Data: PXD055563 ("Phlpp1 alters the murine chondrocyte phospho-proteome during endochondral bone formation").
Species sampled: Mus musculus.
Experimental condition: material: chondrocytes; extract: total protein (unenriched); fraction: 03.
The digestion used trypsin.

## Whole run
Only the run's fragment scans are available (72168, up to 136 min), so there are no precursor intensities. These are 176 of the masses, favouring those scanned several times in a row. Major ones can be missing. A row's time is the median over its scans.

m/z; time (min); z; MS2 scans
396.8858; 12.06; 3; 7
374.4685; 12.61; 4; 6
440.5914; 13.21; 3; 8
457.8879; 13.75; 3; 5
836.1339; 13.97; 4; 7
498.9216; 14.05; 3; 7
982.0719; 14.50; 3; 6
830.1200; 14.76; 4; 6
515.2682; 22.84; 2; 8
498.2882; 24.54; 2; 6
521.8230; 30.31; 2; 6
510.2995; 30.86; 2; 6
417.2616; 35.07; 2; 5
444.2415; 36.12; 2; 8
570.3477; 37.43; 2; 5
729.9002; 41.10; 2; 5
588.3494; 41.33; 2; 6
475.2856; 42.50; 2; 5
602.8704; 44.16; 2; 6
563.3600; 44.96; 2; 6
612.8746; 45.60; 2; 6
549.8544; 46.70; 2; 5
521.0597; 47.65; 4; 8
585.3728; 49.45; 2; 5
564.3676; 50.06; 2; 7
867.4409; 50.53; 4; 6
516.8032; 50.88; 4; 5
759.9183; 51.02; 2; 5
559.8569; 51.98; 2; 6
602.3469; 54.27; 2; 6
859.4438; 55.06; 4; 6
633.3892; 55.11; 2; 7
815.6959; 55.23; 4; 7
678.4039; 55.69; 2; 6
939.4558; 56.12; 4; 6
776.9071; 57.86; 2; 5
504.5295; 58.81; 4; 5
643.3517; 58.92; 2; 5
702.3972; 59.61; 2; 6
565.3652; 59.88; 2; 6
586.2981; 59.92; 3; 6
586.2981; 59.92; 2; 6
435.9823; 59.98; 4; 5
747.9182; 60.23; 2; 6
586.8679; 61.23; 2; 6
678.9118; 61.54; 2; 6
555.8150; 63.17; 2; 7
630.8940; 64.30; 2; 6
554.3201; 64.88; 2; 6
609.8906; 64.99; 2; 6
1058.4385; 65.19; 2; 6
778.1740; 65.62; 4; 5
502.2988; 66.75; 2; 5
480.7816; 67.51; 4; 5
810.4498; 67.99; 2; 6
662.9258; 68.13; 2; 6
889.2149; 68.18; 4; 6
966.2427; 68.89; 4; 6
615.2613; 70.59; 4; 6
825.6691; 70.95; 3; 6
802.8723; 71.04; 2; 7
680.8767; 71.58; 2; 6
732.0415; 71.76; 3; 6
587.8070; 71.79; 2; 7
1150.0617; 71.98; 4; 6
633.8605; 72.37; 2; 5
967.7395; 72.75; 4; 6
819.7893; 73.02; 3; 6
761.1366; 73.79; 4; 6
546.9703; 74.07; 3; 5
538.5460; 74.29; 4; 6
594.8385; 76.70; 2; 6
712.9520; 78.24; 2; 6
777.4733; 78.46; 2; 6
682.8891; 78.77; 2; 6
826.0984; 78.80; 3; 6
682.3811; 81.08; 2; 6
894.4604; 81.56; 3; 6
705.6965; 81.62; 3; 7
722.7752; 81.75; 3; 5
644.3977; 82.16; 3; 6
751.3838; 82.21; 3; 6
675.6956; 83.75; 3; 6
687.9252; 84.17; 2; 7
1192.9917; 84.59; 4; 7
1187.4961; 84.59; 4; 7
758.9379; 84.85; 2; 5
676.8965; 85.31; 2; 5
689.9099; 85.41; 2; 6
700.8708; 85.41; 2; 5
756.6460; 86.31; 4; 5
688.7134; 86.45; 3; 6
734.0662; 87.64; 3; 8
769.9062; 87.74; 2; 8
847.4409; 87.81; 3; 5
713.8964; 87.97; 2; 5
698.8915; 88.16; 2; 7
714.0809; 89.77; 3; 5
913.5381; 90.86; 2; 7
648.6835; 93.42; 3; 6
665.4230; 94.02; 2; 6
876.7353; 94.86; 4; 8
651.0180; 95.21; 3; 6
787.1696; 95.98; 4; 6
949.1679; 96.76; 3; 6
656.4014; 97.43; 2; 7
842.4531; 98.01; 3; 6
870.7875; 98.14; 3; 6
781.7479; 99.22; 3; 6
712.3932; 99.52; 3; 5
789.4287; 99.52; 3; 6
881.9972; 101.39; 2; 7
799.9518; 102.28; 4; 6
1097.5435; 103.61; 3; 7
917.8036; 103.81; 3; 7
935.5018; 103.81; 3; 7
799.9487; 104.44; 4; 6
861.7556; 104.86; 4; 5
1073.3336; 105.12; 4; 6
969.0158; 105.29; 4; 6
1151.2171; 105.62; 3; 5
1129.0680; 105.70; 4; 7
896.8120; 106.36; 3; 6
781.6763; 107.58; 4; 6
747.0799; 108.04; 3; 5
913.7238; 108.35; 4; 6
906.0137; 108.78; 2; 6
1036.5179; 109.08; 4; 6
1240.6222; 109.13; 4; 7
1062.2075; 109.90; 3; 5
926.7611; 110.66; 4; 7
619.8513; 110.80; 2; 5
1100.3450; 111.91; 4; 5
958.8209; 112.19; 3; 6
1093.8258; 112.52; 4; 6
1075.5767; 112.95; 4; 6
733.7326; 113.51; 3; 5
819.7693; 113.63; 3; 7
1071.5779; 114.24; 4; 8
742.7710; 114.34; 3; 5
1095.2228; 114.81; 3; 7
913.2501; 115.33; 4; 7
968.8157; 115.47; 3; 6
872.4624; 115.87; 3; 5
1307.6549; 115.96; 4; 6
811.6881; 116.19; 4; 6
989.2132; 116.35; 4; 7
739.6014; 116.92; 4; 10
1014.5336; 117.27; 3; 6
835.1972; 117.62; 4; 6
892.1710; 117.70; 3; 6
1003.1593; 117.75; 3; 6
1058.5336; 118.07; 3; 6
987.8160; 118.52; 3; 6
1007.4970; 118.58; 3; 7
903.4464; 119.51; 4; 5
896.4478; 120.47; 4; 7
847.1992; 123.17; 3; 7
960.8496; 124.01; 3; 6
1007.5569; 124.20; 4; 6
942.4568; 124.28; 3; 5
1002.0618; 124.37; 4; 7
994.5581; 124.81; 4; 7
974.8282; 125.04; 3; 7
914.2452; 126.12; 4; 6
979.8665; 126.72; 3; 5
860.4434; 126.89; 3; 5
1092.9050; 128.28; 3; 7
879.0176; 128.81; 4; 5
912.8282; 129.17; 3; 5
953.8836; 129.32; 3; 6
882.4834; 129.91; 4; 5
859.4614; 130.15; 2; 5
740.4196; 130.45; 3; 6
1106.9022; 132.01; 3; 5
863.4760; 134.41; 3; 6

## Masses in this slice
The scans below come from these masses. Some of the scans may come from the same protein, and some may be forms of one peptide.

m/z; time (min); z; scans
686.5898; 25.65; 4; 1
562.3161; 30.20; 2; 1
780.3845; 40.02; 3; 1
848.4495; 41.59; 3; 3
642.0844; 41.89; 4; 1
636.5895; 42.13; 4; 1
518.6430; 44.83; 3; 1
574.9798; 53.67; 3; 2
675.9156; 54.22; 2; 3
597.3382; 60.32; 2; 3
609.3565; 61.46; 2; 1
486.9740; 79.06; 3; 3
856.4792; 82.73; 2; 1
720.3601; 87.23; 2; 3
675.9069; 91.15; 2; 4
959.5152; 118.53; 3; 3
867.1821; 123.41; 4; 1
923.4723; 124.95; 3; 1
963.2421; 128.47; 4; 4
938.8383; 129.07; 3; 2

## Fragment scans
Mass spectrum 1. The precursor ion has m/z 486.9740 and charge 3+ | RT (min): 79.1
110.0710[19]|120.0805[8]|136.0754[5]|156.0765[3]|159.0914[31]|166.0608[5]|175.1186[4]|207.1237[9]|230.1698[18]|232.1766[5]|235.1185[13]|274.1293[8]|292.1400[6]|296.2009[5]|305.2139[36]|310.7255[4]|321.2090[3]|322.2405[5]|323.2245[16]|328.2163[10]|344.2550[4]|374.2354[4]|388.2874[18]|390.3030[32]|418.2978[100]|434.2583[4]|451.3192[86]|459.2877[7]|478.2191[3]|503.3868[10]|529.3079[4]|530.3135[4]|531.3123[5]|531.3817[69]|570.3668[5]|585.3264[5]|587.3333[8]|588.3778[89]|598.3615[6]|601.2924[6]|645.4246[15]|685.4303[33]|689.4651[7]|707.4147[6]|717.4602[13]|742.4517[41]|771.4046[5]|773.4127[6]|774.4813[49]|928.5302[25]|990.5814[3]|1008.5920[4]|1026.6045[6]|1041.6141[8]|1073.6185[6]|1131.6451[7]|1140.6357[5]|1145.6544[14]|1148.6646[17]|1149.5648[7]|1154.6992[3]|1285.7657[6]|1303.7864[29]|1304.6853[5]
Matched peaks: 451.3192 [y1]; 588.3778 [y2]; 685.4303 [y3]; 742.4517 [y4]; 928.5302 [y5]; 1041.6141 [y6]; 418.2978 [b1]; 531.3817 [b2]; 717.4602 [b3]; 774.4813 [b4]; 1008.5920 [b6]; 570.3668 [y2-H2O]; 990.5814 [b6-H2O]; 390.3030 [a1]; 503.3868 [a2]; 689.4651 [a3]; 207.1237 [PH-CO internal]; 235.1185 [PH internal]; 292.1400 [GPH internal]; 478.2191 [WGPH internal]; 110.0710 [H immonium]; 159.0914 [W immonium]; 305.2139 [intact tag]
Match: (+304.21)-LIWGPHK(+304.21)
Confidence: 99%
Source protein: Protein transport protein Sec31A (Sec31a, Q3UPL0)

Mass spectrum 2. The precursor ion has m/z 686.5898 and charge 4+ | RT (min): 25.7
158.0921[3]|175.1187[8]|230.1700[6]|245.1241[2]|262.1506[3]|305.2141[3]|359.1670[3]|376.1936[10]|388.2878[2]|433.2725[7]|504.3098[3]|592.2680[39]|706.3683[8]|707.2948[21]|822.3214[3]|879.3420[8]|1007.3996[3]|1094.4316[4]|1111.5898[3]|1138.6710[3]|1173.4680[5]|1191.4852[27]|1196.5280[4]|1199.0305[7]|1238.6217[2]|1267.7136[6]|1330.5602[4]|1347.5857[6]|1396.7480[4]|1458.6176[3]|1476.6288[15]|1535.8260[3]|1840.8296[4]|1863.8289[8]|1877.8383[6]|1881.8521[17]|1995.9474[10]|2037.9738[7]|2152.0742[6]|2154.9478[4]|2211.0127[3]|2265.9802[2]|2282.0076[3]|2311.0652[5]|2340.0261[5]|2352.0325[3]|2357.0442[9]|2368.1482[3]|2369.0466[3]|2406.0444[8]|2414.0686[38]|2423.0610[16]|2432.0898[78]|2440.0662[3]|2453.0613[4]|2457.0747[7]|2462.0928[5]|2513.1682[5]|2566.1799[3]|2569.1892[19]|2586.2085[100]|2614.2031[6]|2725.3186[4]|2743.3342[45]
Matched peaks: 175.1187 [y1]; 262.1506 [y2]; 376.1936 [y3]; 592.2680 [y5]; 707.2948 [y6]; 822.3214 [y7]; 879.3420 [y8]; 1007.3996 [y9]; 1094.4316 [y10]; 1191.4852 [y11]; 1347.5857 [y12]; 1476.6288 [y13]; 2037.9738 [y15]; 2311.0652 [y18]; 433.2725 [b1]; 504.3098 [b2]; 706.3683 [b4]; 1138.6710 [b5]; 1267.7136 [b6]; 1396.7480 [b7]; 2152.0742 [b14]; 2368.1482 [b16]; 158.0921 [y1-NH3]; 245.1241 [y2-NH3]; 359.1670 [y3-NH3]; 1173.4680 [y11-H2O]; 1330.5602 [y12-NH3]; 1458.6176 [y13-H2O]; 1535.8260 [b8-NH3]; 2743.3342 [p]; 305.2141 [intact tag]
Match: (+304.21)-QASDK(+304.21)EERPSQGDDSENSR
Confidence: 99%
Source protein: Afadin (Afdn, Q9QZQ1)

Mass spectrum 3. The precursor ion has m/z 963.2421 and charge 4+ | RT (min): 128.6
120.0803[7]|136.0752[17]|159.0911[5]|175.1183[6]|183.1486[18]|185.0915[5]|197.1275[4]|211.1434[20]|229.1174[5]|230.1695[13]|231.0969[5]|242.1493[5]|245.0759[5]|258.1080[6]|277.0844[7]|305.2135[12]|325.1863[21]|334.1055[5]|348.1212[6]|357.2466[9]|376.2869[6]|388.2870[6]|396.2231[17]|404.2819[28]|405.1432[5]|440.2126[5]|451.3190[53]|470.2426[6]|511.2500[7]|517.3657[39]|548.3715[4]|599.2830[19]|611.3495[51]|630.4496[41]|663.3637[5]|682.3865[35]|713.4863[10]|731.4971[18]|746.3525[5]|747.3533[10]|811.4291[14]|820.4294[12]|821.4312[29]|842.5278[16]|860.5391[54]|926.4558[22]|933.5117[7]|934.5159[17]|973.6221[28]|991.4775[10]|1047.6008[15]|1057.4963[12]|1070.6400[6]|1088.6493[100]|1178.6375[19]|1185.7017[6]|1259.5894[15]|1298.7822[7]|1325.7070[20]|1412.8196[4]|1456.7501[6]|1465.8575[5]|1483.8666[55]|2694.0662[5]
Matched peaks: 451.3190 [y1]; 611.3495 [y2]; 682.3865 [y3]; 811.4291 [y4]; 926.4558 [y5]; 1057.4963 [y6]; 1259.5894 [y8]; 404.2819 [b1]; 517.3657 [b2]; 630.4496 [b3]; 731.4971 [b4]; 860.5391 [b5]; 973.6221 [b6]; 1088.6493 [b7]; 1185.7017 [b8]; 1298.7822 [b9]; 1412.8196 [b10]; 1483.8666 [b11]; 713.4863 [b4-H2O]; 842.5278 [b5-H2O]; 1070.6400 [b7-H2O]; 1465.8575 [b11-H2O]; 376.2869 [a1]; 183.1486 [PI-CO internal]; 211.1434 [PI internal]; 229.1174 [ID internal]; 231.0969 [TE internal]; 242.1493 [LQ internal]; 245.0759 [DE internal]; 277.0844 [M(+15.99)E internal]; 325.1863 [PIN internal]; 334.1055 [M(+15.99)EG internal]; 348.1212 [AM(+15.99)E internal]; 396.2231 [PINA internal]; 405.1432 [AM(+15.99)EG internal]; 440.2126 [DPIN internal]; 136.0752 [Y immonium]; 305.2135 [intact tag]
Match: (+304.21)-VIITEIDPINALQAAM(+15.99)EGYEVTTMDEAC(+57.02)K(+304.21)
Confidence: 99%
Source protein: Adenosylhomocysteinase (Ahcy, P50247)

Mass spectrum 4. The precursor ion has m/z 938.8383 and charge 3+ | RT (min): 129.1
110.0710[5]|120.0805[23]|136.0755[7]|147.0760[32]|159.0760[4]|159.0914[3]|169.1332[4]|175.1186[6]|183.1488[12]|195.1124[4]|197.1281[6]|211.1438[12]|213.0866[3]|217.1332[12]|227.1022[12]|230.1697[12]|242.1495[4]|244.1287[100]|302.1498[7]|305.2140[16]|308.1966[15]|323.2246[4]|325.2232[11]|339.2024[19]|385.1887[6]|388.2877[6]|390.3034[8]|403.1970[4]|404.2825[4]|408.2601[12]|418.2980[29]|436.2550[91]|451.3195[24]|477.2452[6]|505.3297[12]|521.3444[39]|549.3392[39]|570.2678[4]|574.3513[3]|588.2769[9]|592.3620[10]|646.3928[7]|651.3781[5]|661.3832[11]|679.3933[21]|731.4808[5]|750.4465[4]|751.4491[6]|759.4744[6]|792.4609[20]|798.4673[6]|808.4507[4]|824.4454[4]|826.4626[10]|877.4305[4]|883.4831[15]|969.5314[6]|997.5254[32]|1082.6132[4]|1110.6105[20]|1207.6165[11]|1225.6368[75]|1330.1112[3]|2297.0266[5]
Matched peaks: 147.0760 [y1]; 244.1287 [y2]; 792.4609 [y7]; 418.2980 [b1]; 505.3297 [b2]; 592.3620 [b3]; 679.3933 [b4]; 826.4626 [b5]; 883.4831 [b6]; 997.5254 [b7]; 1110.6105 [b8]; 1225.6368 [b9]; 227.1022 [y2-NH3]; 339.2024 [y3-H2O]; 574.3513 [b3-H2O]; 661.3832 [b4-H2O]; 808.4507 [b5-H2O]; 1207.6165 [b9-H2O]; 390.3034 [a1]; 798.4673 [a5]; 969.5314 [a7]; 1082.6132 [a8]; 159.0760 [GT internal]; 183.1488 [PL-CO internal]; 195.1124 [PP internal]; 211.1438 [PL internal]; 213.0866 [DP internal]; 242.1495 [LQ internal]; 302.1498 [PFG internal]; 308.1966 [PLP internal]; 403.1970 [PFGT internal]; 436.2550 [QPLP internal]; 549.3392 [PPLQI internal]; 588.2769 [PFGTGQ internal]; 646.3928 [PLPPLQ internal]; 120.0805 [F immonium]; 305.2140 [intact tag]
Match: (+304.21)-LSSSFGNLDPFGTGQPLPPLQIPQ
Confidence: 99%
Source protein: Protein transport protein Sec31A (Sec31a, Q3UPL0)

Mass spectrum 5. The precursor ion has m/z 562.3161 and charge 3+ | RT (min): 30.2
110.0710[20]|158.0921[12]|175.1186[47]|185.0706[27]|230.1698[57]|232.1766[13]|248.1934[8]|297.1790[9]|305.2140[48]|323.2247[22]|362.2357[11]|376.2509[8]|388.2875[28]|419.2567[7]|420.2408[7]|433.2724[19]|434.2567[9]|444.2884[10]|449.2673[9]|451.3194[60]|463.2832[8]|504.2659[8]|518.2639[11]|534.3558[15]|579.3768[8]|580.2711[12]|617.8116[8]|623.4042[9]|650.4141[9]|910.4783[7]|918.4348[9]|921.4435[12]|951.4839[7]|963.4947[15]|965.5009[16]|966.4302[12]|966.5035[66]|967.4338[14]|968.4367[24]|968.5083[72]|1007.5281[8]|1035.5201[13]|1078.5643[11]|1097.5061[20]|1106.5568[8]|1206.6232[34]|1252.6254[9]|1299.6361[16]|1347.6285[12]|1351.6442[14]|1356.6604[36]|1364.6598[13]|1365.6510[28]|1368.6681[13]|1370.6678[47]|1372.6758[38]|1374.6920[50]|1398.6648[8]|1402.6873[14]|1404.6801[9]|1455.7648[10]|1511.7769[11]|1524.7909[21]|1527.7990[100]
Matched peaks: 451.3194 [y1]; 579.3768 [y2]; 650.4141 [y3]; 1035.5201 [b6]; 518.2639 [b6 2+]; 1106.5568 [b7]; 617.8116 [b8 2+]; 1007.5281 [a6]; 1078.5643 [a7]; 305.2140 [intact tag]
Match: (+304.21)-RC(+57.02)PTSEAQK(+304.21)
Confidence: 85%
Source protein: Ubiquitin carboxyl-terminal hydrolase 8 (Usp8, Q80U87)

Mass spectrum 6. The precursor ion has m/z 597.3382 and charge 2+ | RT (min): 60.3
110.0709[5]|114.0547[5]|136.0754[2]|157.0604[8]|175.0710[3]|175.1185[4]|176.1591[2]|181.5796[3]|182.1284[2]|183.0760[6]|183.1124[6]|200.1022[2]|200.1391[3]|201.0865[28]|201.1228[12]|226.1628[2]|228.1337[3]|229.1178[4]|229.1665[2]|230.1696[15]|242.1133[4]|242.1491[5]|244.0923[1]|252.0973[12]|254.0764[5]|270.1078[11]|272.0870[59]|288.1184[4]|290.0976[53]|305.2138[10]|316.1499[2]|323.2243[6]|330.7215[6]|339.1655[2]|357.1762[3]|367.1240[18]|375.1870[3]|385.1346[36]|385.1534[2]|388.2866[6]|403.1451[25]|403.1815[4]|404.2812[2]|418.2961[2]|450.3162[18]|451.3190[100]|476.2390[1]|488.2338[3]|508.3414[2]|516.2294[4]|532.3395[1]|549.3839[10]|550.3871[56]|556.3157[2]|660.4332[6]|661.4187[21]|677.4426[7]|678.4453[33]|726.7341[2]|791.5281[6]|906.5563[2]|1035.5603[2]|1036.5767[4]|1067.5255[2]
Matched peaks: 451.3190 [y1]; 550.3871 [y2]; 678.4453 [y3]; 791.5281 [y4]; 906.5563 [y5]; 114.0547 [b1]; 201.0865 [b2]; 288.1184 [b3]; 403.1451 [b4]; 516.2294 [b5]; 660.4332 [y3-H2O]; 661.4187 [y3-NH3]; 183.0760 [b2-H2O]; 270.1078 [b3-H2O]; 385.1346 [b4-H2O]; 488.2338 [a5]; 157.0604 [SS-H2O internal]; 175.0710 [SS internal]; 200.1391 [QV-CO internal]; 201.1228 [DI-CO internal]; 228.1337 [QV internal]; 229.1178 [DI internal]; 242.1491 [IQ internal]; 272.0870 [SSD-H2O internal]; 290.0976 [SSD internal]; 316.1499 [SDI internal]; 357.1762 [DIQ internal]; 403.1815 [SSDI internal]; 305.2138 [intact tag]
Match: (+42.01)-ASSDIQVK(+304.21)
Confidence: 99%
Source protein: Stathmin (Stmn1, P54227)

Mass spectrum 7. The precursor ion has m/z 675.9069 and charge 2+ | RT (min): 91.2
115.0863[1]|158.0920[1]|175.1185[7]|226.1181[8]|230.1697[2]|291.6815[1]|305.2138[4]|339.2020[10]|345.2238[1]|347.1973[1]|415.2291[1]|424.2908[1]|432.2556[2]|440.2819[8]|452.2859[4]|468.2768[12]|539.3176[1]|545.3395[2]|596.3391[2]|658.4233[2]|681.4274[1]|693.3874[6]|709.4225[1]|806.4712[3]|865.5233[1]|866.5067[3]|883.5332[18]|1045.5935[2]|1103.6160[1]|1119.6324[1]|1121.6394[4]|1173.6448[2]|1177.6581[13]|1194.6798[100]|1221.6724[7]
Matched peaks: 175.1185 [y1]; 345.2238 [y3]; 432.2556 [y4]; 545.3395 [y5]; 658.4233 [y6]; 883.5332 [y8]; 468.2768 [b1]; 693.3874 [b3]; 806.4712 [b4]; 158.0920 [y1-NH3]; 415.2291 [y4-NH3]; 865.5233 [y8-H2O]; 866.5067 [y8-NH3]; 1045.5935 [b7-H2O]; 440.2819 [a1]; 339.2020 [PQL internal]; 452.2859 [PQLL internal]; 539.3176 [PQLLS internal]; 596.3391 [PQLLSG internal]; 305.2138 [intact tag]
Match: (+304.21)-YPQLLSGIR
Confidence: 99%
Source protein: Adenosylhomocysteinase (Ahcy, P50247)

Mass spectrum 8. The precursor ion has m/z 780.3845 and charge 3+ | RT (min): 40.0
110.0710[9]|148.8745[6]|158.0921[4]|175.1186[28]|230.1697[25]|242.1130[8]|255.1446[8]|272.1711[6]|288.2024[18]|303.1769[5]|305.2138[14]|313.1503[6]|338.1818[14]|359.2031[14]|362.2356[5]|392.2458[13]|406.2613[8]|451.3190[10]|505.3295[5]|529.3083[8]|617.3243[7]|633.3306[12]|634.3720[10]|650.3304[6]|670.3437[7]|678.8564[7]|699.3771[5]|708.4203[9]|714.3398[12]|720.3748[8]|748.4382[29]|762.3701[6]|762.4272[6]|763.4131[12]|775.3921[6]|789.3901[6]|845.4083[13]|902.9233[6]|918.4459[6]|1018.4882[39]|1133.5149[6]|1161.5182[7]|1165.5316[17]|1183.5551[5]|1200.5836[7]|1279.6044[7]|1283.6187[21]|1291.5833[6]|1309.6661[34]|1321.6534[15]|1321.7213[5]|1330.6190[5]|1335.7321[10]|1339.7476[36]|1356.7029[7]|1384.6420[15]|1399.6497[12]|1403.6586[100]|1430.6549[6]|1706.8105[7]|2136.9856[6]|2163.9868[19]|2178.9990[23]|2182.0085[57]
Matched peaks: 175.1186 [y1]; 303.1769 [y2]; 633.3306 [y6]; 762.3701 [y7]; 1018.4882 [y10]; 1133.5149 [y11]; 1291.5833 [y13]; 845.4083 [y16 2+]; 902.9233 [y17 2+]; 406.2613 [b1]; 650.3304 [b3]; 1321.6534 [b9]; 789.3901 [b12 2+]; 1706.8105 [b13]; 158.0921 [y1-NH3]; 918.4459 [b5-NH3]; 305.2138 [intact tag]
Match: (+304.21)-TEDRELSADGAQEATGTQR
Confidence: 99%
Source protein: Ubiquitin carboxyl-terminal hydrolase 8 (Usp8, Q80U87)

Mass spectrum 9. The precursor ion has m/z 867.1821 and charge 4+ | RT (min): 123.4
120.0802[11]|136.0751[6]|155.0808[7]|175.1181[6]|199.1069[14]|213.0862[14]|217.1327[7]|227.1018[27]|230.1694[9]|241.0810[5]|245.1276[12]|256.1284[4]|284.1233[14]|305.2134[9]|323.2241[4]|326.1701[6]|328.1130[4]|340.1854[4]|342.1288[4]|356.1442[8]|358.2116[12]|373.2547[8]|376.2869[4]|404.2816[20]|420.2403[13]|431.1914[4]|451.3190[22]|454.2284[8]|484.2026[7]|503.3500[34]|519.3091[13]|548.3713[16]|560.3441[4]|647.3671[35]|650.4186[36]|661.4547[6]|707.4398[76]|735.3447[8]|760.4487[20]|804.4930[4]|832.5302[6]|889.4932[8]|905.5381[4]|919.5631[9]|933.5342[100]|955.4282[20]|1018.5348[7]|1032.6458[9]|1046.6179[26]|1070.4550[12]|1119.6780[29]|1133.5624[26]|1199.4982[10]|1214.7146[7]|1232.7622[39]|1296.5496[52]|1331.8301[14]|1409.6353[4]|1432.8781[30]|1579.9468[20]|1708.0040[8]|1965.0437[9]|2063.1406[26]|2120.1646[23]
Matched peaks: 175.1181 [y1]; 373.2547 [y3]; 735.3447 [y6]; 955.4282 [y8]; 1070.4550 [y9]; 1199.4982 [y10]; 1296.5496 [y11]; 1409.6353 [y12]; 420.2403 [b1]; 519.3091 [b2]; 647.3671 [b3]; 760.4487 [b4]; 889.4932 [b5]; 1018.5348 [b6]; 1133.5624 [b7]; 326.1701 [PDL internal]; 328.1130 [DPD internal]; 340.1854 [LPE internal]; 342.1288 [EDP internal]; 358.2116 [LPF internal]; 454.2284 [PDLQ internal]; 120.0802 [F immonium]; 136.0751 [Y immonium]; 305.2134 [intact tag]
Match: (+304.21)-DVQLEEDPDLQLPFLLPEDGYSC(+57.02)DVVR
Confidence: 99%
Source protein: Afadin (Afdn, Q9QZQ1)

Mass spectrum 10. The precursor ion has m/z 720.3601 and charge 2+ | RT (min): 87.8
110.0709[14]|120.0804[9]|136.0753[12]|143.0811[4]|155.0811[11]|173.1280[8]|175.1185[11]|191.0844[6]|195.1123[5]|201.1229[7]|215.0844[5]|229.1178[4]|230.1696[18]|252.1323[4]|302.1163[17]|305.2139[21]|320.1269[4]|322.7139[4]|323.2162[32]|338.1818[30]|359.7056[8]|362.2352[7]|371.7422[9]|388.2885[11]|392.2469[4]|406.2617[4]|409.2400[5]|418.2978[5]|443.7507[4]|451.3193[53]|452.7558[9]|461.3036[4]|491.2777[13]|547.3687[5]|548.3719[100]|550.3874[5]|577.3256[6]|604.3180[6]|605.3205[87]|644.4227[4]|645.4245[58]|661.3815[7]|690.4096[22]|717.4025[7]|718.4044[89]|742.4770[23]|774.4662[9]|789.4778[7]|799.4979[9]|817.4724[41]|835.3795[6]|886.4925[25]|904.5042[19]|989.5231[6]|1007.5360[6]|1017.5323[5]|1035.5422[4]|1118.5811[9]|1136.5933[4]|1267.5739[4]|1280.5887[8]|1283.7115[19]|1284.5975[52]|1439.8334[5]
Matched peaks: nothing assigned
Match: unknown

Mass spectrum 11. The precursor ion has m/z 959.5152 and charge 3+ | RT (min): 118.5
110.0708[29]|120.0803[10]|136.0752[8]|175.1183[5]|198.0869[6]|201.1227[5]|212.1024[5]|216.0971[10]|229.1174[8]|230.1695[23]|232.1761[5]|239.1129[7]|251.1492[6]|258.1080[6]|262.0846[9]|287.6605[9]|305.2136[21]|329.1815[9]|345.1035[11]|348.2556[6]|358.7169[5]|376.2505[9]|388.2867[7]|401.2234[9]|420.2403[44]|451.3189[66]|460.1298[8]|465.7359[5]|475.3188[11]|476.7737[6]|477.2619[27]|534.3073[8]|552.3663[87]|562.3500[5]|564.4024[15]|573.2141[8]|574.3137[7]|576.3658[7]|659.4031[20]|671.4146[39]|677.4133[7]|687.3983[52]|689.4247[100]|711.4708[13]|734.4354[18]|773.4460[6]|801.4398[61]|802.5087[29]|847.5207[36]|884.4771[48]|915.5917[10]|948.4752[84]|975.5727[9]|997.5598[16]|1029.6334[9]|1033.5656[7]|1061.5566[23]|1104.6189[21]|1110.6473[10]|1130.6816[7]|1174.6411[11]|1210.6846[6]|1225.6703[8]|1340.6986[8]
Matched peaks: 451.3189 [y1]; 552.3663 [y2]; 689.4247 [y3]; 802.5087 [y4]; 915.5917 [y5]; 1029.6334 [y6]; 1130.6816 [y7]; 420.2403 [b1]; 477.2619 [b2]; 574.3137 [b3]; 687.3983 [b4]; 801.4398 [b5]; 948.4752 [b6]; 1061.5566 [b7]; 1174.6411 [b8]; 671.4146 [y3-H2O]; 884.4771 [b6-CH4SO]; 997.5598 [b7-CH4SO]; 1110.6473 [b8-CH4SO]; 1225.6703 [b9-CH4SO]; 1340.6986 [b10-CH4SO]; 659.4031 [a4]; 773.4460 [a5]; 1033.5656 [a7]; 198.0869 [TN-H2O internal]; 201.1227 [LD-CO internal]; 216.0971 [TN internal]; 229.1174 [LD internal]; 239.1129 [HT internal]; 251.1492 [IH internal]; 262.0846 [NM(+15.99) internal]; 329.1815 [LTN internal]; 345.1035 [DDGG internal]; 110.0708 [H immonium]; 305.2136 [intact tag]
Match: (+304.21)-DGPLNM(+15.99)ILDDGGDLTNLIHTK(+304.21)
Confidence: 99%
Source protein: Adenosylhomocysteinase (Ahcy, P50247)

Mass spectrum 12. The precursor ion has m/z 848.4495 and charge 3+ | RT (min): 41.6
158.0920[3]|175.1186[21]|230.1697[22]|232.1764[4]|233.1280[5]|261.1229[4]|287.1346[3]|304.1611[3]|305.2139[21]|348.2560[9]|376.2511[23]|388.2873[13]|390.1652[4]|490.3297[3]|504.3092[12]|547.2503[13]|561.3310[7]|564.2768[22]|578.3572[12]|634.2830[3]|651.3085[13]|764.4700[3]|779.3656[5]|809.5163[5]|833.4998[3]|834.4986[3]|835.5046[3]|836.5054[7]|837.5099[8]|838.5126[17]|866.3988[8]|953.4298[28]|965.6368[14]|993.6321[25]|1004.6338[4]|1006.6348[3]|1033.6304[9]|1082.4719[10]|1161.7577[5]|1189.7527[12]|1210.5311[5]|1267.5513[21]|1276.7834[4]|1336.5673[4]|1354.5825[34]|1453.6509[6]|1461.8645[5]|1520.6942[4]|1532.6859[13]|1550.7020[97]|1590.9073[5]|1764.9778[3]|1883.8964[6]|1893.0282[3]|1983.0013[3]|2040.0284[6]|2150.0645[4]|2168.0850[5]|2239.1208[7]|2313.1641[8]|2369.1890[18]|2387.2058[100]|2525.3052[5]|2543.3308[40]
Matched peaks: 175.1186 [y1]; 304.1611 [y2]; 564.2768 [y4]; 651.3085 [y5]; 779.3656 [y6]; 866.3988 [y7]; 953.4298 [y8]; 1082.4719 [y9]; 1210.5311 [y10]; 1267.5513 [y11]; 634.2830 [y11 2+]; 1354.5825 [y12]; 1453.6509 [y13]; 1550.7020 [y14]; 1983.0013 [y15]; 2040.0284 [y16]; 2168.0850 [y17]; 376.2511 [b1]; 504.3092 [b2]; 561.3310 [b3]; 993.6321 [b4]; 1189.7527 [b6]; 1276.7834 [b7]; 1461.8645 [b9]; 1590.9073 [b10]; 1764.9778 [b12]; 1893.0282 [b13]; 158.0920 [y1-NH3]; 287.1346 [y2-NH3]; 547.2503 [y4-NH3]; 1336.5673 [y12-H2O]; 1532.6859 [y14-H2O]; 2150.0645 [y17-H2O]; 348.2560 [a1]; 965.6368 [a4]; 1161.7577 [a6]; 2543.3308 [p]; 233.1280 [PY-CO internal]; 261.1229 [PY internal]; 390.1652 [PYE internal]; 490.3297 [GK(+304.21) internal]; 305.2139 [intact tag]
Match: (+304.21)-AQGK(+304.21)PVSGQESSQSPYER
Confidence: 99%
Source protein: Protein transport protein Sec31A (Sec31a, Q3UPL0)

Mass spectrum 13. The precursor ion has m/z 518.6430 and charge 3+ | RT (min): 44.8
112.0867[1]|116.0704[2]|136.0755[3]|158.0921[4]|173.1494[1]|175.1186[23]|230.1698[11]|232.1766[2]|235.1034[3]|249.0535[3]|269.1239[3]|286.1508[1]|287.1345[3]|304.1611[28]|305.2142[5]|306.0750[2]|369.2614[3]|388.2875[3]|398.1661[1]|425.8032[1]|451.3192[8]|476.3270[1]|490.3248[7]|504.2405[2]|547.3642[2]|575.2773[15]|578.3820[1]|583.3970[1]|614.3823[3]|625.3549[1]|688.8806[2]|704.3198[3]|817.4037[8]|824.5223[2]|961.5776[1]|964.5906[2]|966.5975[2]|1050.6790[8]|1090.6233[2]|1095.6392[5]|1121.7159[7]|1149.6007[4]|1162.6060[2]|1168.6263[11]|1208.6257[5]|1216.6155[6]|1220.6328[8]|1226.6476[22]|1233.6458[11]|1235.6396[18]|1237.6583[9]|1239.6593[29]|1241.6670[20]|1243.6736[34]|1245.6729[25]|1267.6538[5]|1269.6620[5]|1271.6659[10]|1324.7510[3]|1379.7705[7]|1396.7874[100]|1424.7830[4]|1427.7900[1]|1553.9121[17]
Matched peaks: 175.1186 [y1]; 304.1611 [y2]; 504.2405 [y4]; 575.2773 [y5]; 704.3198 [y6]; 817.4037 [y7]; 369.2614 [b1 2+]; 425.8032 [b2 2+]; 490.3248 [b3 2+]; 1050.6790 [b4]; 1121.7159 [b5]; 158.0921 [y1-NH3]; 286.1508 [y2-H2O]; 287.1345 [y2-NH3]; 1553.9121 [p]; 112.0867 [R-NH3 immonium]; 305.2142 [intact tag]
Match: (+304.21)-K(+304.21)LEAAEER
Confidence: 99%
Source protein: Stathmin (Stmn1, P54227) (or a close relative)

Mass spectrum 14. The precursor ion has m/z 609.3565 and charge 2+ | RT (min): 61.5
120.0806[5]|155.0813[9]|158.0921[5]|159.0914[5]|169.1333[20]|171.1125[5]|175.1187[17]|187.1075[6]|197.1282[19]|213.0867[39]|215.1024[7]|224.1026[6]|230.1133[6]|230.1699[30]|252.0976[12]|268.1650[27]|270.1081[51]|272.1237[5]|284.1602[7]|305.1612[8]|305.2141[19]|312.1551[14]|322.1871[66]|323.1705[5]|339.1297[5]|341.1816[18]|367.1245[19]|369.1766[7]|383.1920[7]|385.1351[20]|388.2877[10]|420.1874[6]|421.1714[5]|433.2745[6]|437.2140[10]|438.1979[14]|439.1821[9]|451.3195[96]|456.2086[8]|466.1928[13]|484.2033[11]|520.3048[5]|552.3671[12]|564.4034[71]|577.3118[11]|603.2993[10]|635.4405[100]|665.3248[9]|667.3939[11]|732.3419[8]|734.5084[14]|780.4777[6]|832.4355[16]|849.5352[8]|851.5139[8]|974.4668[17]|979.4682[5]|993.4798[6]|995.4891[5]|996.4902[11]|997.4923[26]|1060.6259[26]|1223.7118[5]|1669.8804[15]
Matched peaks: 451.3195 [y1]; 564.4034 [y2]; 635.4405 [y3]; 734.5084 [y4]; 849.5352 [y5]; 215.1024 [b2]; 272.1237 [b3]; 369.1766 [b4]; 484.2033 [b5]; 466.1928 [b5-H2O]; 187.1075 [a2]; 341.1816 [a4]; 456.2086 [a5]; 270.1081 [DGP internal]; 312.1551 [PDV internal]; 383.1920 [PDVA internal]; 385.1351 [DGPD internal]; 305.2141 [intact tag]
Match: VDGPDVALK(+304.21)
Confidence: 99%
Source protein: Protein transport protein Sec31A (Sec31a, Q3UPL0)

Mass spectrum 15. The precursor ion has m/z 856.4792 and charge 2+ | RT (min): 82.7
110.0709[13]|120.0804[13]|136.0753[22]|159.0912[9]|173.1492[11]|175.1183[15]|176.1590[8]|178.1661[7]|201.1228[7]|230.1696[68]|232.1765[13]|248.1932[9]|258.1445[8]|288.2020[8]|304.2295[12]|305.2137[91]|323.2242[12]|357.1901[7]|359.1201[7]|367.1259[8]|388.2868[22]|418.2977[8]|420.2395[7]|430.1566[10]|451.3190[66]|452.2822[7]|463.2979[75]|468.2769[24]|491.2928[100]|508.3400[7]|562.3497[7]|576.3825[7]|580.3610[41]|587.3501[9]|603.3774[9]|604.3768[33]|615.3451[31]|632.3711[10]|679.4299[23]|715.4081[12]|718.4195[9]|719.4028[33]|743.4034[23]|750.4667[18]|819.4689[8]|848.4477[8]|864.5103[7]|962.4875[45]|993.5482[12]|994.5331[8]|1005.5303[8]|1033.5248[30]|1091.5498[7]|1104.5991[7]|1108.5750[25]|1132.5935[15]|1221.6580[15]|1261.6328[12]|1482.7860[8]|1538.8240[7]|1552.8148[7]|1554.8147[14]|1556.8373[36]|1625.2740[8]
Matched peaks: 451.3190 [y1]; 580.3610 [y2]; 679.4299 [y3]; 750.4667 [y4]; 864.5103 [y5]; 993.5482 [y6]; 1108.5750 [y7]; 1221.6580 [y8]; 491.2928 [b1]; 604.3768 [b2]; 719.4028 [b3]; 848.4477 [b4]; 962.4875 [b5]; 1033.5248 [b6]; 1132.5935 [b7]; 1261.6328 [b8]; 562.3497 [y2-H2O]; 1091.5498 [y7-NH3]; 463.2979 [a1]; 576.3825 [a2]; 1005.5303 [a6]; 1104.5991 [a7]; 359.1201 [N(+0.98)EN internal]; 430.1566 [N(+0.98)ENA internal]; 159.0912 [W immonium]; 305.2137 [intact tag]
Match: (+304.21)-WLN(+0.98)ENAVEK(+304.21)
Confidence: 95%
Source protein: Adenosylhomocysteinase (Ahcy, P50247)

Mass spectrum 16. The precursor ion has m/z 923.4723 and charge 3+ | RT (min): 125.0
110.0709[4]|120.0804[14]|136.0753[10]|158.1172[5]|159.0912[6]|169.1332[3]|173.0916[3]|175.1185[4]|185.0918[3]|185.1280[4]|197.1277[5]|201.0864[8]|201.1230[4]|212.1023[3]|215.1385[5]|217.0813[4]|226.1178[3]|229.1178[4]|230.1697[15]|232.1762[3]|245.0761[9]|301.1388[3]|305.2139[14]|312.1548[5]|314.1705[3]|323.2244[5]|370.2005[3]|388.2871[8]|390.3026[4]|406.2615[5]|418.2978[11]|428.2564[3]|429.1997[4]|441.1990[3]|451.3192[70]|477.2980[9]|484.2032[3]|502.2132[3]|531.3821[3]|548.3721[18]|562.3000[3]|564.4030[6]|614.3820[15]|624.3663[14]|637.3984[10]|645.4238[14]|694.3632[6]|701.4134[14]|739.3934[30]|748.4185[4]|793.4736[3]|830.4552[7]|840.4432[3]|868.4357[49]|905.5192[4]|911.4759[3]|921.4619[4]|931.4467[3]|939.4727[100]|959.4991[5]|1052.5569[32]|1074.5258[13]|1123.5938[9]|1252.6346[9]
Matched peaks: 451.3192 [y1]; 614.3820 [y2]; 701.4134 [y3]; 830.4552 [y4]; 959.4991 [y5]; 1074.5258 [y6]; 406.2615 [b1]; 477.2980 [b2]; 624.3663 [b3]; 739.3934 [b4]; 868.4357 [b5]; 939.4727 [b6]; 1052.5569 [b7]; 1123.5938 [b8]; 1252.6346 [b9]; 921.4619 [b6-H2O]; 840.4432 [a5]; 911.4759 [a6]; 173.0916 [EA-CO internal]; 185.1280 [AI internal]; 197.1277 [TL-H2O internal]; 201.0864 [EA internal]; 201.1230 [LD-CO internal]; 215.1385 [TL internal]; 217.0813 [DT internal]; 229.1178 [LD internal]; 245.0761 [DE internal]; 314.1705 [EAI internal]; 429.1997 [DEAI internal]; 120.0804 [F immonium]; 136.0753 [Y immonium]; 305.2139 [intact tag]
Match: (+304.21)-TAFDEAIAELDTLN(+0.98)EESYK(+304.21)
Confidence: 99%
Source protein: 14-3-3 protein beta/alpha (Ywhab, Q9CQV8)

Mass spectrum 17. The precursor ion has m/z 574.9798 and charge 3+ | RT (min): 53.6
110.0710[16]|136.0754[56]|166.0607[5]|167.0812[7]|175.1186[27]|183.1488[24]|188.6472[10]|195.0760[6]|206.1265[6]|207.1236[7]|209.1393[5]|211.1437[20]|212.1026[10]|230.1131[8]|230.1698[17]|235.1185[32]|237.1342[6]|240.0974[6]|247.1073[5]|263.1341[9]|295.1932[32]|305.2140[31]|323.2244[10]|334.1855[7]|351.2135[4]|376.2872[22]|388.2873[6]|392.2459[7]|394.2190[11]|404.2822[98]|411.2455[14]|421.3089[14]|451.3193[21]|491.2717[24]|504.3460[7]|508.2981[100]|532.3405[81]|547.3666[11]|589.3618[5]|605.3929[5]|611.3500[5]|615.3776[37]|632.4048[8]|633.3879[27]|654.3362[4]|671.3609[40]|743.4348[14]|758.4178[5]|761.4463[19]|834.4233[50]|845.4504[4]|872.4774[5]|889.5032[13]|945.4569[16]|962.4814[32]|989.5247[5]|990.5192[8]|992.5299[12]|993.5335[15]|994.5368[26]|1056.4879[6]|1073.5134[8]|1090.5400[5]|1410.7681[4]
Matched peaks: 175.1186 [y1]; 411.2455 [y3]; 206.1265 [y3 2+]; 508.2981 [y4]; 671.3609 [y5]; 834.4233 [y6]; 962.4814 [y7]; 1090.5400 [y8]; 404.2822 [b1]; 532.3405 [b2]; 633.3879 [b3]; 761.4463 [b4]; 889.5032 [b5]; 394.2190 [y3-NH3]; 491.2717 [y4-NH3]; 654.3362 [y5-NH3]; 945.4569 [y7-NH3]; 1073.5134 [y8-NH3]; 615.3776 [b3-H2O]; 743.4348 [b4-H2O]; 872.4774 [b5-NH3]; 376.2872 [a1]; 504.3460 [a2]; 605.3929 [a3]; 207.1236 [PH-CO internal]; 209.1393 [HV-CO internal]; 212.1026 [QT-H2O internal]; 230.1131 [QT internal]; 235.1185 [PH internal]; 237.1342 [HV internal]; 334.1855 [PHV internal]; 110.0710 [H immonium]; 136.0754 [Y immonium]; 305.2140 [intact tag]
Match: (+304.21)-VQTQQYYPHVR
Confidence: 99%
Source protein: a variant or close relative of Protein transport protein Sec31A (Sec31a, Q3UPL0)

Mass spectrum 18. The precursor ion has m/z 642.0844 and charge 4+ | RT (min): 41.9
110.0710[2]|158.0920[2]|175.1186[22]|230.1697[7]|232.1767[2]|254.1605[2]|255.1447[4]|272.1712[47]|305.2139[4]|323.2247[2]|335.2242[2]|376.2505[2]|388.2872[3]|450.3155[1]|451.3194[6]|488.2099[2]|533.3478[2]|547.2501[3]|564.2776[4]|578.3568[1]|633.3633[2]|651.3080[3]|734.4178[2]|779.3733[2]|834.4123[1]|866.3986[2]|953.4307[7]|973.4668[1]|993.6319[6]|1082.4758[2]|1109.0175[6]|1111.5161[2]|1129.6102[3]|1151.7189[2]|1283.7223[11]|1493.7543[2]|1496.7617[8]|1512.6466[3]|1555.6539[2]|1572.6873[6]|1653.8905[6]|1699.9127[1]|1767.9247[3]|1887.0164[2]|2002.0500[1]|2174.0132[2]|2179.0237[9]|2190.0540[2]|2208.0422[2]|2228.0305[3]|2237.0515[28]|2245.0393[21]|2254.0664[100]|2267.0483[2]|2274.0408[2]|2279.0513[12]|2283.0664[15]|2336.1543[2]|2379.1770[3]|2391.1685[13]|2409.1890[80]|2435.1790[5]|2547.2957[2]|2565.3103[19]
Matched peaks: 175.1186 [y1]; 564.2776 [y4]; 651.3080 [y5]; 779.3733 [y6]; 866.3986 [y7]; 953.4307 [y8]; 1572.6873 [y14]; 2190.0540 [y17]; 376.2505 [b1]; 993.6319 [b4]; 1699.9127 [b11]; 2002.0500 [b14]; 158.0920 [y1-NH3]; 547.2501 [y4-NH3]; 1555.6539 [y14-NH3]; 2565.3103 [p]; 305.2139 [intact tag]
Match: (+304.21)-AQGK(+304.21)PVSGQESSQSPYER plus a sodium ion in place of a proton (+21.982 Da), site not determined
Confidence: 40%
Source protein: Protein transport protein Sec31A (Sec31a, Q3UPL0), if the peptide is right

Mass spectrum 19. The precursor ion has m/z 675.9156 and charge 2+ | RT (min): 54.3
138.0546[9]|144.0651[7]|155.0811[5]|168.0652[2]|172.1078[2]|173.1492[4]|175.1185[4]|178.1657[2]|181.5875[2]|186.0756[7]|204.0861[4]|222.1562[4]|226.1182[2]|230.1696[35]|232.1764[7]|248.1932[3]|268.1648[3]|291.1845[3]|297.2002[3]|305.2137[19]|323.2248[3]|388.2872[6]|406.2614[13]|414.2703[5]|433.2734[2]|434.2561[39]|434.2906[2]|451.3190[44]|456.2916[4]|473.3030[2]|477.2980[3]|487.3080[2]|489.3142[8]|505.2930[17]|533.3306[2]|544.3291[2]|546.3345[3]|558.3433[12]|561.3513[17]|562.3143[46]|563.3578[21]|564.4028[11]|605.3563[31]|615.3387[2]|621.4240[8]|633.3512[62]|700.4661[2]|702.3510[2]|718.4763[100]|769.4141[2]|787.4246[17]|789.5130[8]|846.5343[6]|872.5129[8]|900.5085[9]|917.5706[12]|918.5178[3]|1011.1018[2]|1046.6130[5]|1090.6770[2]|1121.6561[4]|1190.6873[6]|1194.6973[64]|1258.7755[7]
Matched peaks: 451.3190 [y1]; 564.4028 [y2]; 621.4240 [y3]; 718.4763 [y4]; 789.5130 [y5]; 846.5343 [y6]; 917.5706 [y7]; 434.2561 [b1]; 505.2930 [b2]; 562.3143 [b3]; 633.3512 [b4]; 787.4246 [b6]; 900.5085 [b7]; 434.2906 [y1-NH3]; 700.4661 [y4-H2O]; 615.3387 [b4-H2O]; 769.4141 [b6-H2O]; 406.2614 [a1]; 477.2980 [a2]; 605.3563 [a4]; 872.5129 [a7]; 155.0811 [PG internal]; 226.1182 [GAP internal]; 268.1648 [PGI internal]; 305.2137 [intact tag]
Match: (+304.21)-EAGAPGIK(+304.21)
Confidence: 99%
Source protein: Zinc transporter SLC39A7 (Slc39a7, Q31125)

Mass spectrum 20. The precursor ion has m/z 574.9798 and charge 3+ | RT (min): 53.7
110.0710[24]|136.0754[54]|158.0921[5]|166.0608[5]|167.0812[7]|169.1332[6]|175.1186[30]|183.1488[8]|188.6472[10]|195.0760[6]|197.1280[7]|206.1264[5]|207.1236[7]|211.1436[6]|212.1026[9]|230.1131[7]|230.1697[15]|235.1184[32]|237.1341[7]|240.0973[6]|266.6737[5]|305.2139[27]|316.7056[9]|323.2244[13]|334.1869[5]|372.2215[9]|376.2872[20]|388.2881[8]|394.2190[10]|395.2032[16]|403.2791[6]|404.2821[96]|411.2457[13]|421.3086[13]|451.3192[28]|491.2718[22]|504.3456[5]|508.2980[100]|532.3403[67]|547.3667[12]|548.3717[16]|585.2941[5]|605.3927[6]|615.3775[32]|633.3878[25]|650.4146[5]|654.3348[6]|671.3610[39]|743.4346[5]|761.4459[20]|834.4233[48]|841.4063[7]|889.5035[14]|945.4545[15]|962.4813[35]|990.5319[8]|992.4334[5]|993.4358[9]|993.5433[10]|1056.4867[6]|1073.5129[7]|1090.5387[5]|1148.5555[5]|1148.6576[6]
The same precursor as scan 17 and at about the same time. Recurring here: that scan's y1, y3, y3 2+, y4, y5, y6, y7 and y8.
Matched peaks: 175.1186 [y1]; 411.2457 [y3]; 206.1264 [y3 2+]; 508.2980 [y4]; 671.3610 [y5]; 834.4233 [y6]; 962.4813 [y7]; 1090.5387 [y8]; 404.2821 [b1]; 532.3403 [b2]; 633.3878 [b3]; 761.4459 [b4]; 889.5035 [b5]; 158.0921 [y1-NH3]; 394.2190 [y3-NH3]; 491.2718 [y4-NH3]; 654.3348 [y5-NH3]; 945.4545 [y7-NH3]; 1073.5129 [y8-NH3]; 615.3775 [b3-H2O]; 743.4346 [b4-H2O]; 376.2872 [a1]; 504.3456 [a2]; 605.3927 [a3]; 207.1236 [PH-CO internal]; 212.1026 [QT-H2O internal]; 230.1131 [QT internal]; 235.1184 [PH internal]; 237.1341 [HV internal]; 334.1869 [PHV internal]; 110.0710 [H immonium]; 136.0754 [Y immonium]; 305.2139 [intact tag]
Match: (+304.21)-VQTQQYYPHVR
Confidence: 99%
Source protein: a variant or close relative of Protein transport protein Sec31A (Sec31a, Q3UPL0)

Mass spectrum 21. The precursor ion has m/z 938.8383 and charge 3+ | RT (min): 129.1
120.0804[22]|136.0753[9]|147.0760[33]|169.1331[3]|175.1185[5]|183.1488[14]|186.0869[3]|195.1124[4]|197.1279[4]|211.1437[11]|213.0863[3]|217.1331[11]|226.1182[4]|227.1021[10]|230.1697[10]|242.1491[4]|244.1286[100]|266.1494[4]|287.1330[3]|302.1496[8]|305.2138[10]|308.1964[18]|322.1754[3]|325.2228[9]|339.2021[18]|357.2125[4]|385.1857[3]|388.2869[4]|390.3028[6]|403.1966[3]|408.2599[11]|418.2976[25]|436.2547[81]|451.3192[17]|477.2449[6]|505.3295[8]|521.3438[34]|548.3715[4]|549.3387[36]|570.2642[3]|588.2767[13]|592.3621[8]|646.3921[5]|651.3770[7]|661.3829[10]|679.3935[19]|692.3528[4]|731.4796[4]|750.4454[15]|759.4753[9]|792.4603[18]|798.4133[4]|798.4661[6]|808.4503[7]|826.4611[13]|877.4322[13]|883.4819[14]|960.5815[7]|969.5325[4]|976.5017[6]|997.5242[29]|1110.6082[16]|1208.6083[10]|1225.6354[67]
The same precursor as scan 4 and at about the same time. Shared peaks include that scan's b5, b6, b7, b8, b9, y1, y2 and y7.
Matched peaks: 147.0760 [y1]; 244.1286 [y2]; 357.2125 [y3]; 792.4603 [y7]; 418.2976 [b1]; 505.3295 [b2]; 592.3621 [b3]; 679.3935 [b4]; 826.4611 [b5]; 883.4819 [b6]; 997.5242 [b7]; 1110.6082 [b8]; 1225.6354 [b9]; 226.1182 [y2-H2O]; 227.1021 [y2-NH3]; 339.2021 [y3-H2O]; 661.3829 [b4-H2O]; 808.4503 [b5-H2O]; 1208.6083 [b9-NH3]; 390.3028 [a1]; 798.4661 [a5]; 969.5325 [a7]; 183.1488 [PL-CO internal]; 186.0869 [GQ internal]; 195.1124 [PP internal]; 211.1437 [PL internal]; 213.0863 [DP internal]; 242.1491 [LQ internal]; 287.1330 [TGQ internal]; 302.1496 [PFG internal]; 308.1964 [PLP internal]; 403.1966 [PFGT internal]; 436.2547 [QPLP internal]; 549.3387 [PPLQI internal]; 588.2767 [PFGTGQ internal]; 646.3921 [PLPPLQ internal]; 120.0804 [F immonium]; 305.2138 [intact tag]
Match: (+304.21)-LSSSFGNLDPFGTGQPLPPLQIPQ
Confidence: 99%
Source protein: Protein transport protein Sec31A (Sec31a, Q3UPL0)

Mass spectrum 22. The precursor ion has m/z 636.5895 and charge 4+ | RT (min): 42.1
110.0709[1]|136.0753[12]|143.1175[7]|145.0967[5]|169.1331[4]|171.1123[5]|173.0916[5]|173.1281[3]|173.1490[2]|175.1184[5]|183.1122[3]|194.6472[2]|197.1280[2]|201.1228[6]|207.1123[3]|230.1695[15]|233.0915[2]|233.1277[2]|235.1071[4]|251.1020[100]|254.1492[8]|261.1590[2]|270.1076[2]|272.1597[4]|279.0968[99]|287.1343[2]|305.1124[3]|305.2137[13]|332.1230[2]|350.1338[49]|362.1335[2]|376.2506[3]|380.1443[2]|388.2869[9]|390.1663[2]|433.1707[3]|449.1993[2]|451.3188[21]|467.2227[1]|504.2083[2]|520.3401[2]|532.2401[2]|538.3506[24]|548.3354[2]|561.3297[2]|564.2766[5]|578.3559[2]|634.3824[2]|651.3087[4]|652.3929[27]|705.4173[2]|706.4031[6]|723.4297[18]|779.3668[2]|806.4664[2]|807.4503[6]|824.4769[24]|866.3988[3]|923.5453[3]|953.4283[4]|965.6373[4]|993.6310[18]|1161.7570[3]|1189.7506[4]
Same neutral mass as scan 12, in a different charge state. Recurring here: scan 12's b4, b6, y1, y4, y5, y6, y7 and y8.
Matched peaks: 175.1184 [y1]; 467.2227 [y3]; 564.2766 [y4]; 651.3087 [y5]; 779.3668 [y6]; 866.3988 [y7]; 953.4283 [y8]; 376.2506 [b1]; 561.3297 [b3]; 993.6310 [b4]; 1189.7506 [b6]; 287.1343 [y2-NH3]; 965.6373 [a4]; 1161.7570 [a6]; 136.0753 [Y immonium]; 305.2137 [intact tag]
Match: (+304.21)-AQGK(+304.21)PVSGQESSQSPYER
Confidence: 90%
Source protein: Protein transport protein Sec31A (Sec31a, Q3UPL0)

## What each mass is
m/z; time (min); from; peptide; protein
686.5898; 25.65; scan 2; (+304.21)-QASDK(+304.21)EERPSQGDDSENSR; Afdn
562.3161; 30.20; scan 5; (+304.21)-RC(+57.02)PTSEAQK(+304.21); Usp8
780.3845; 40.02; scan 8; (+304.21)-TEDRELSADGAQEATGTQR; Usp8
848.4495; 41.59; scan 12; (+304.21)-AQGK(+304.21)PVSGQESSQSPYER; Sec31a
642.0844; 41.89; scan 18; (+304.21)-AQGK(+304.21)PVSGQESSQSPYER, carrying a sodium ion in place of a proton (+21.982 Da) at an undetermined site (only a guess); Sec31a, if the peptide is right
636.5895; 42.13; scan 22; (+304.21)-AQGK(+304.21)PVSGQESSQSPYER; Sec31a
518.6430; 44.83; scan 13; (+304.21)-K(+304.21)LEAAEER; Stmn1 (or a close relative)
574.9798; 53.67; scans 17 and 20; (+304.21)-VQTQQYYPHVR; a variant or close relative of Sec31a
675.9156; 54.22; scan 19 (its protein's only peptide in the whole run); (+304.21)-EAGAPGIK(+304.21); Slc39a7 (rests on one peptide)
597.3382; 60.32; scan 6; (+42.01)-ASSDIQVK(+304.21); Stmn1
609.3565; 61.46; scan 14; VDGPDVALK(+304.21); Sec31a
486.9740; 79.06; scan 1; (+304.21)-LIWGPHK(+304.21); Sec31a
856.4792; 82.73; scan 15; (+304.21)-WLN(+0.98)ENAVEK(+304.21); Ahcy
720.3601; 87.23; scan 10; unknown; -
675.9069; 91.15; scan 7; (+304.21)-YPQLLSGIR; Ahcy
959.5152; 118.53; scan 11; (+304.21)-DGPLNM(+15.99)ILDDGGDLTNLIHTK(+304.21); Ahcy
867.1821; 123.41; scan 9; (+304.21)-DVQLEEDPDLQLPFLLPEDGYSC(+57.02)DVVR; Afdn
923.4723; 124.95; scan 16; (+304.21)-TAFDEAIAELDTLN(+0.98)EESYK(+304.21); Ywhab
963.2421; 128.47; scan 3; (+304.21)-VIITEIDPINALQAAM(+15.99)EGYEVTTMDEAC(+57.02)K(+304.21); Ahcy
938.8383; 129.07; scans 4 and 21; (+304.21)-LSSSFGNLDPFGTGQPLPPLQIPQ; Sec31a

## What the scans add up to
- Scans 1, 4, 12, 14, 17, 20, 21 and 22: 5 peptides of Protein transport protein Sec31A (Sec31a, Q3UPL0) or of its close relatives. Scan 18 may belong here too.
- Scans 2 and 9: 2 peptides of Afadin (Afdn, Q9QZQ1). These scans cover residues 179-197 and 920-946 of its 1820 residues.
- Scans 3, 7, 11 and 15: 4 peptides of Adenosylhomocysteinase (Ahcy, P50247). These scans cover residues 122-151, 239-267 and 310-318 of its 432 residues.
- Scans 5 and 8: 2 peptides of Ubiquitin carboxyl-terminal hydrolase 8 (Usp8, Q80U87). These scans cover residues 529-547 and 566-574 of its 1080 residues.
- Scans 6 and 13: 2 peptides of Stathmin (Stmn1, P54227). These scans cover residues 2-9 and 53-60 of its 149 residues. 1 of the peptides could also come from a close relative.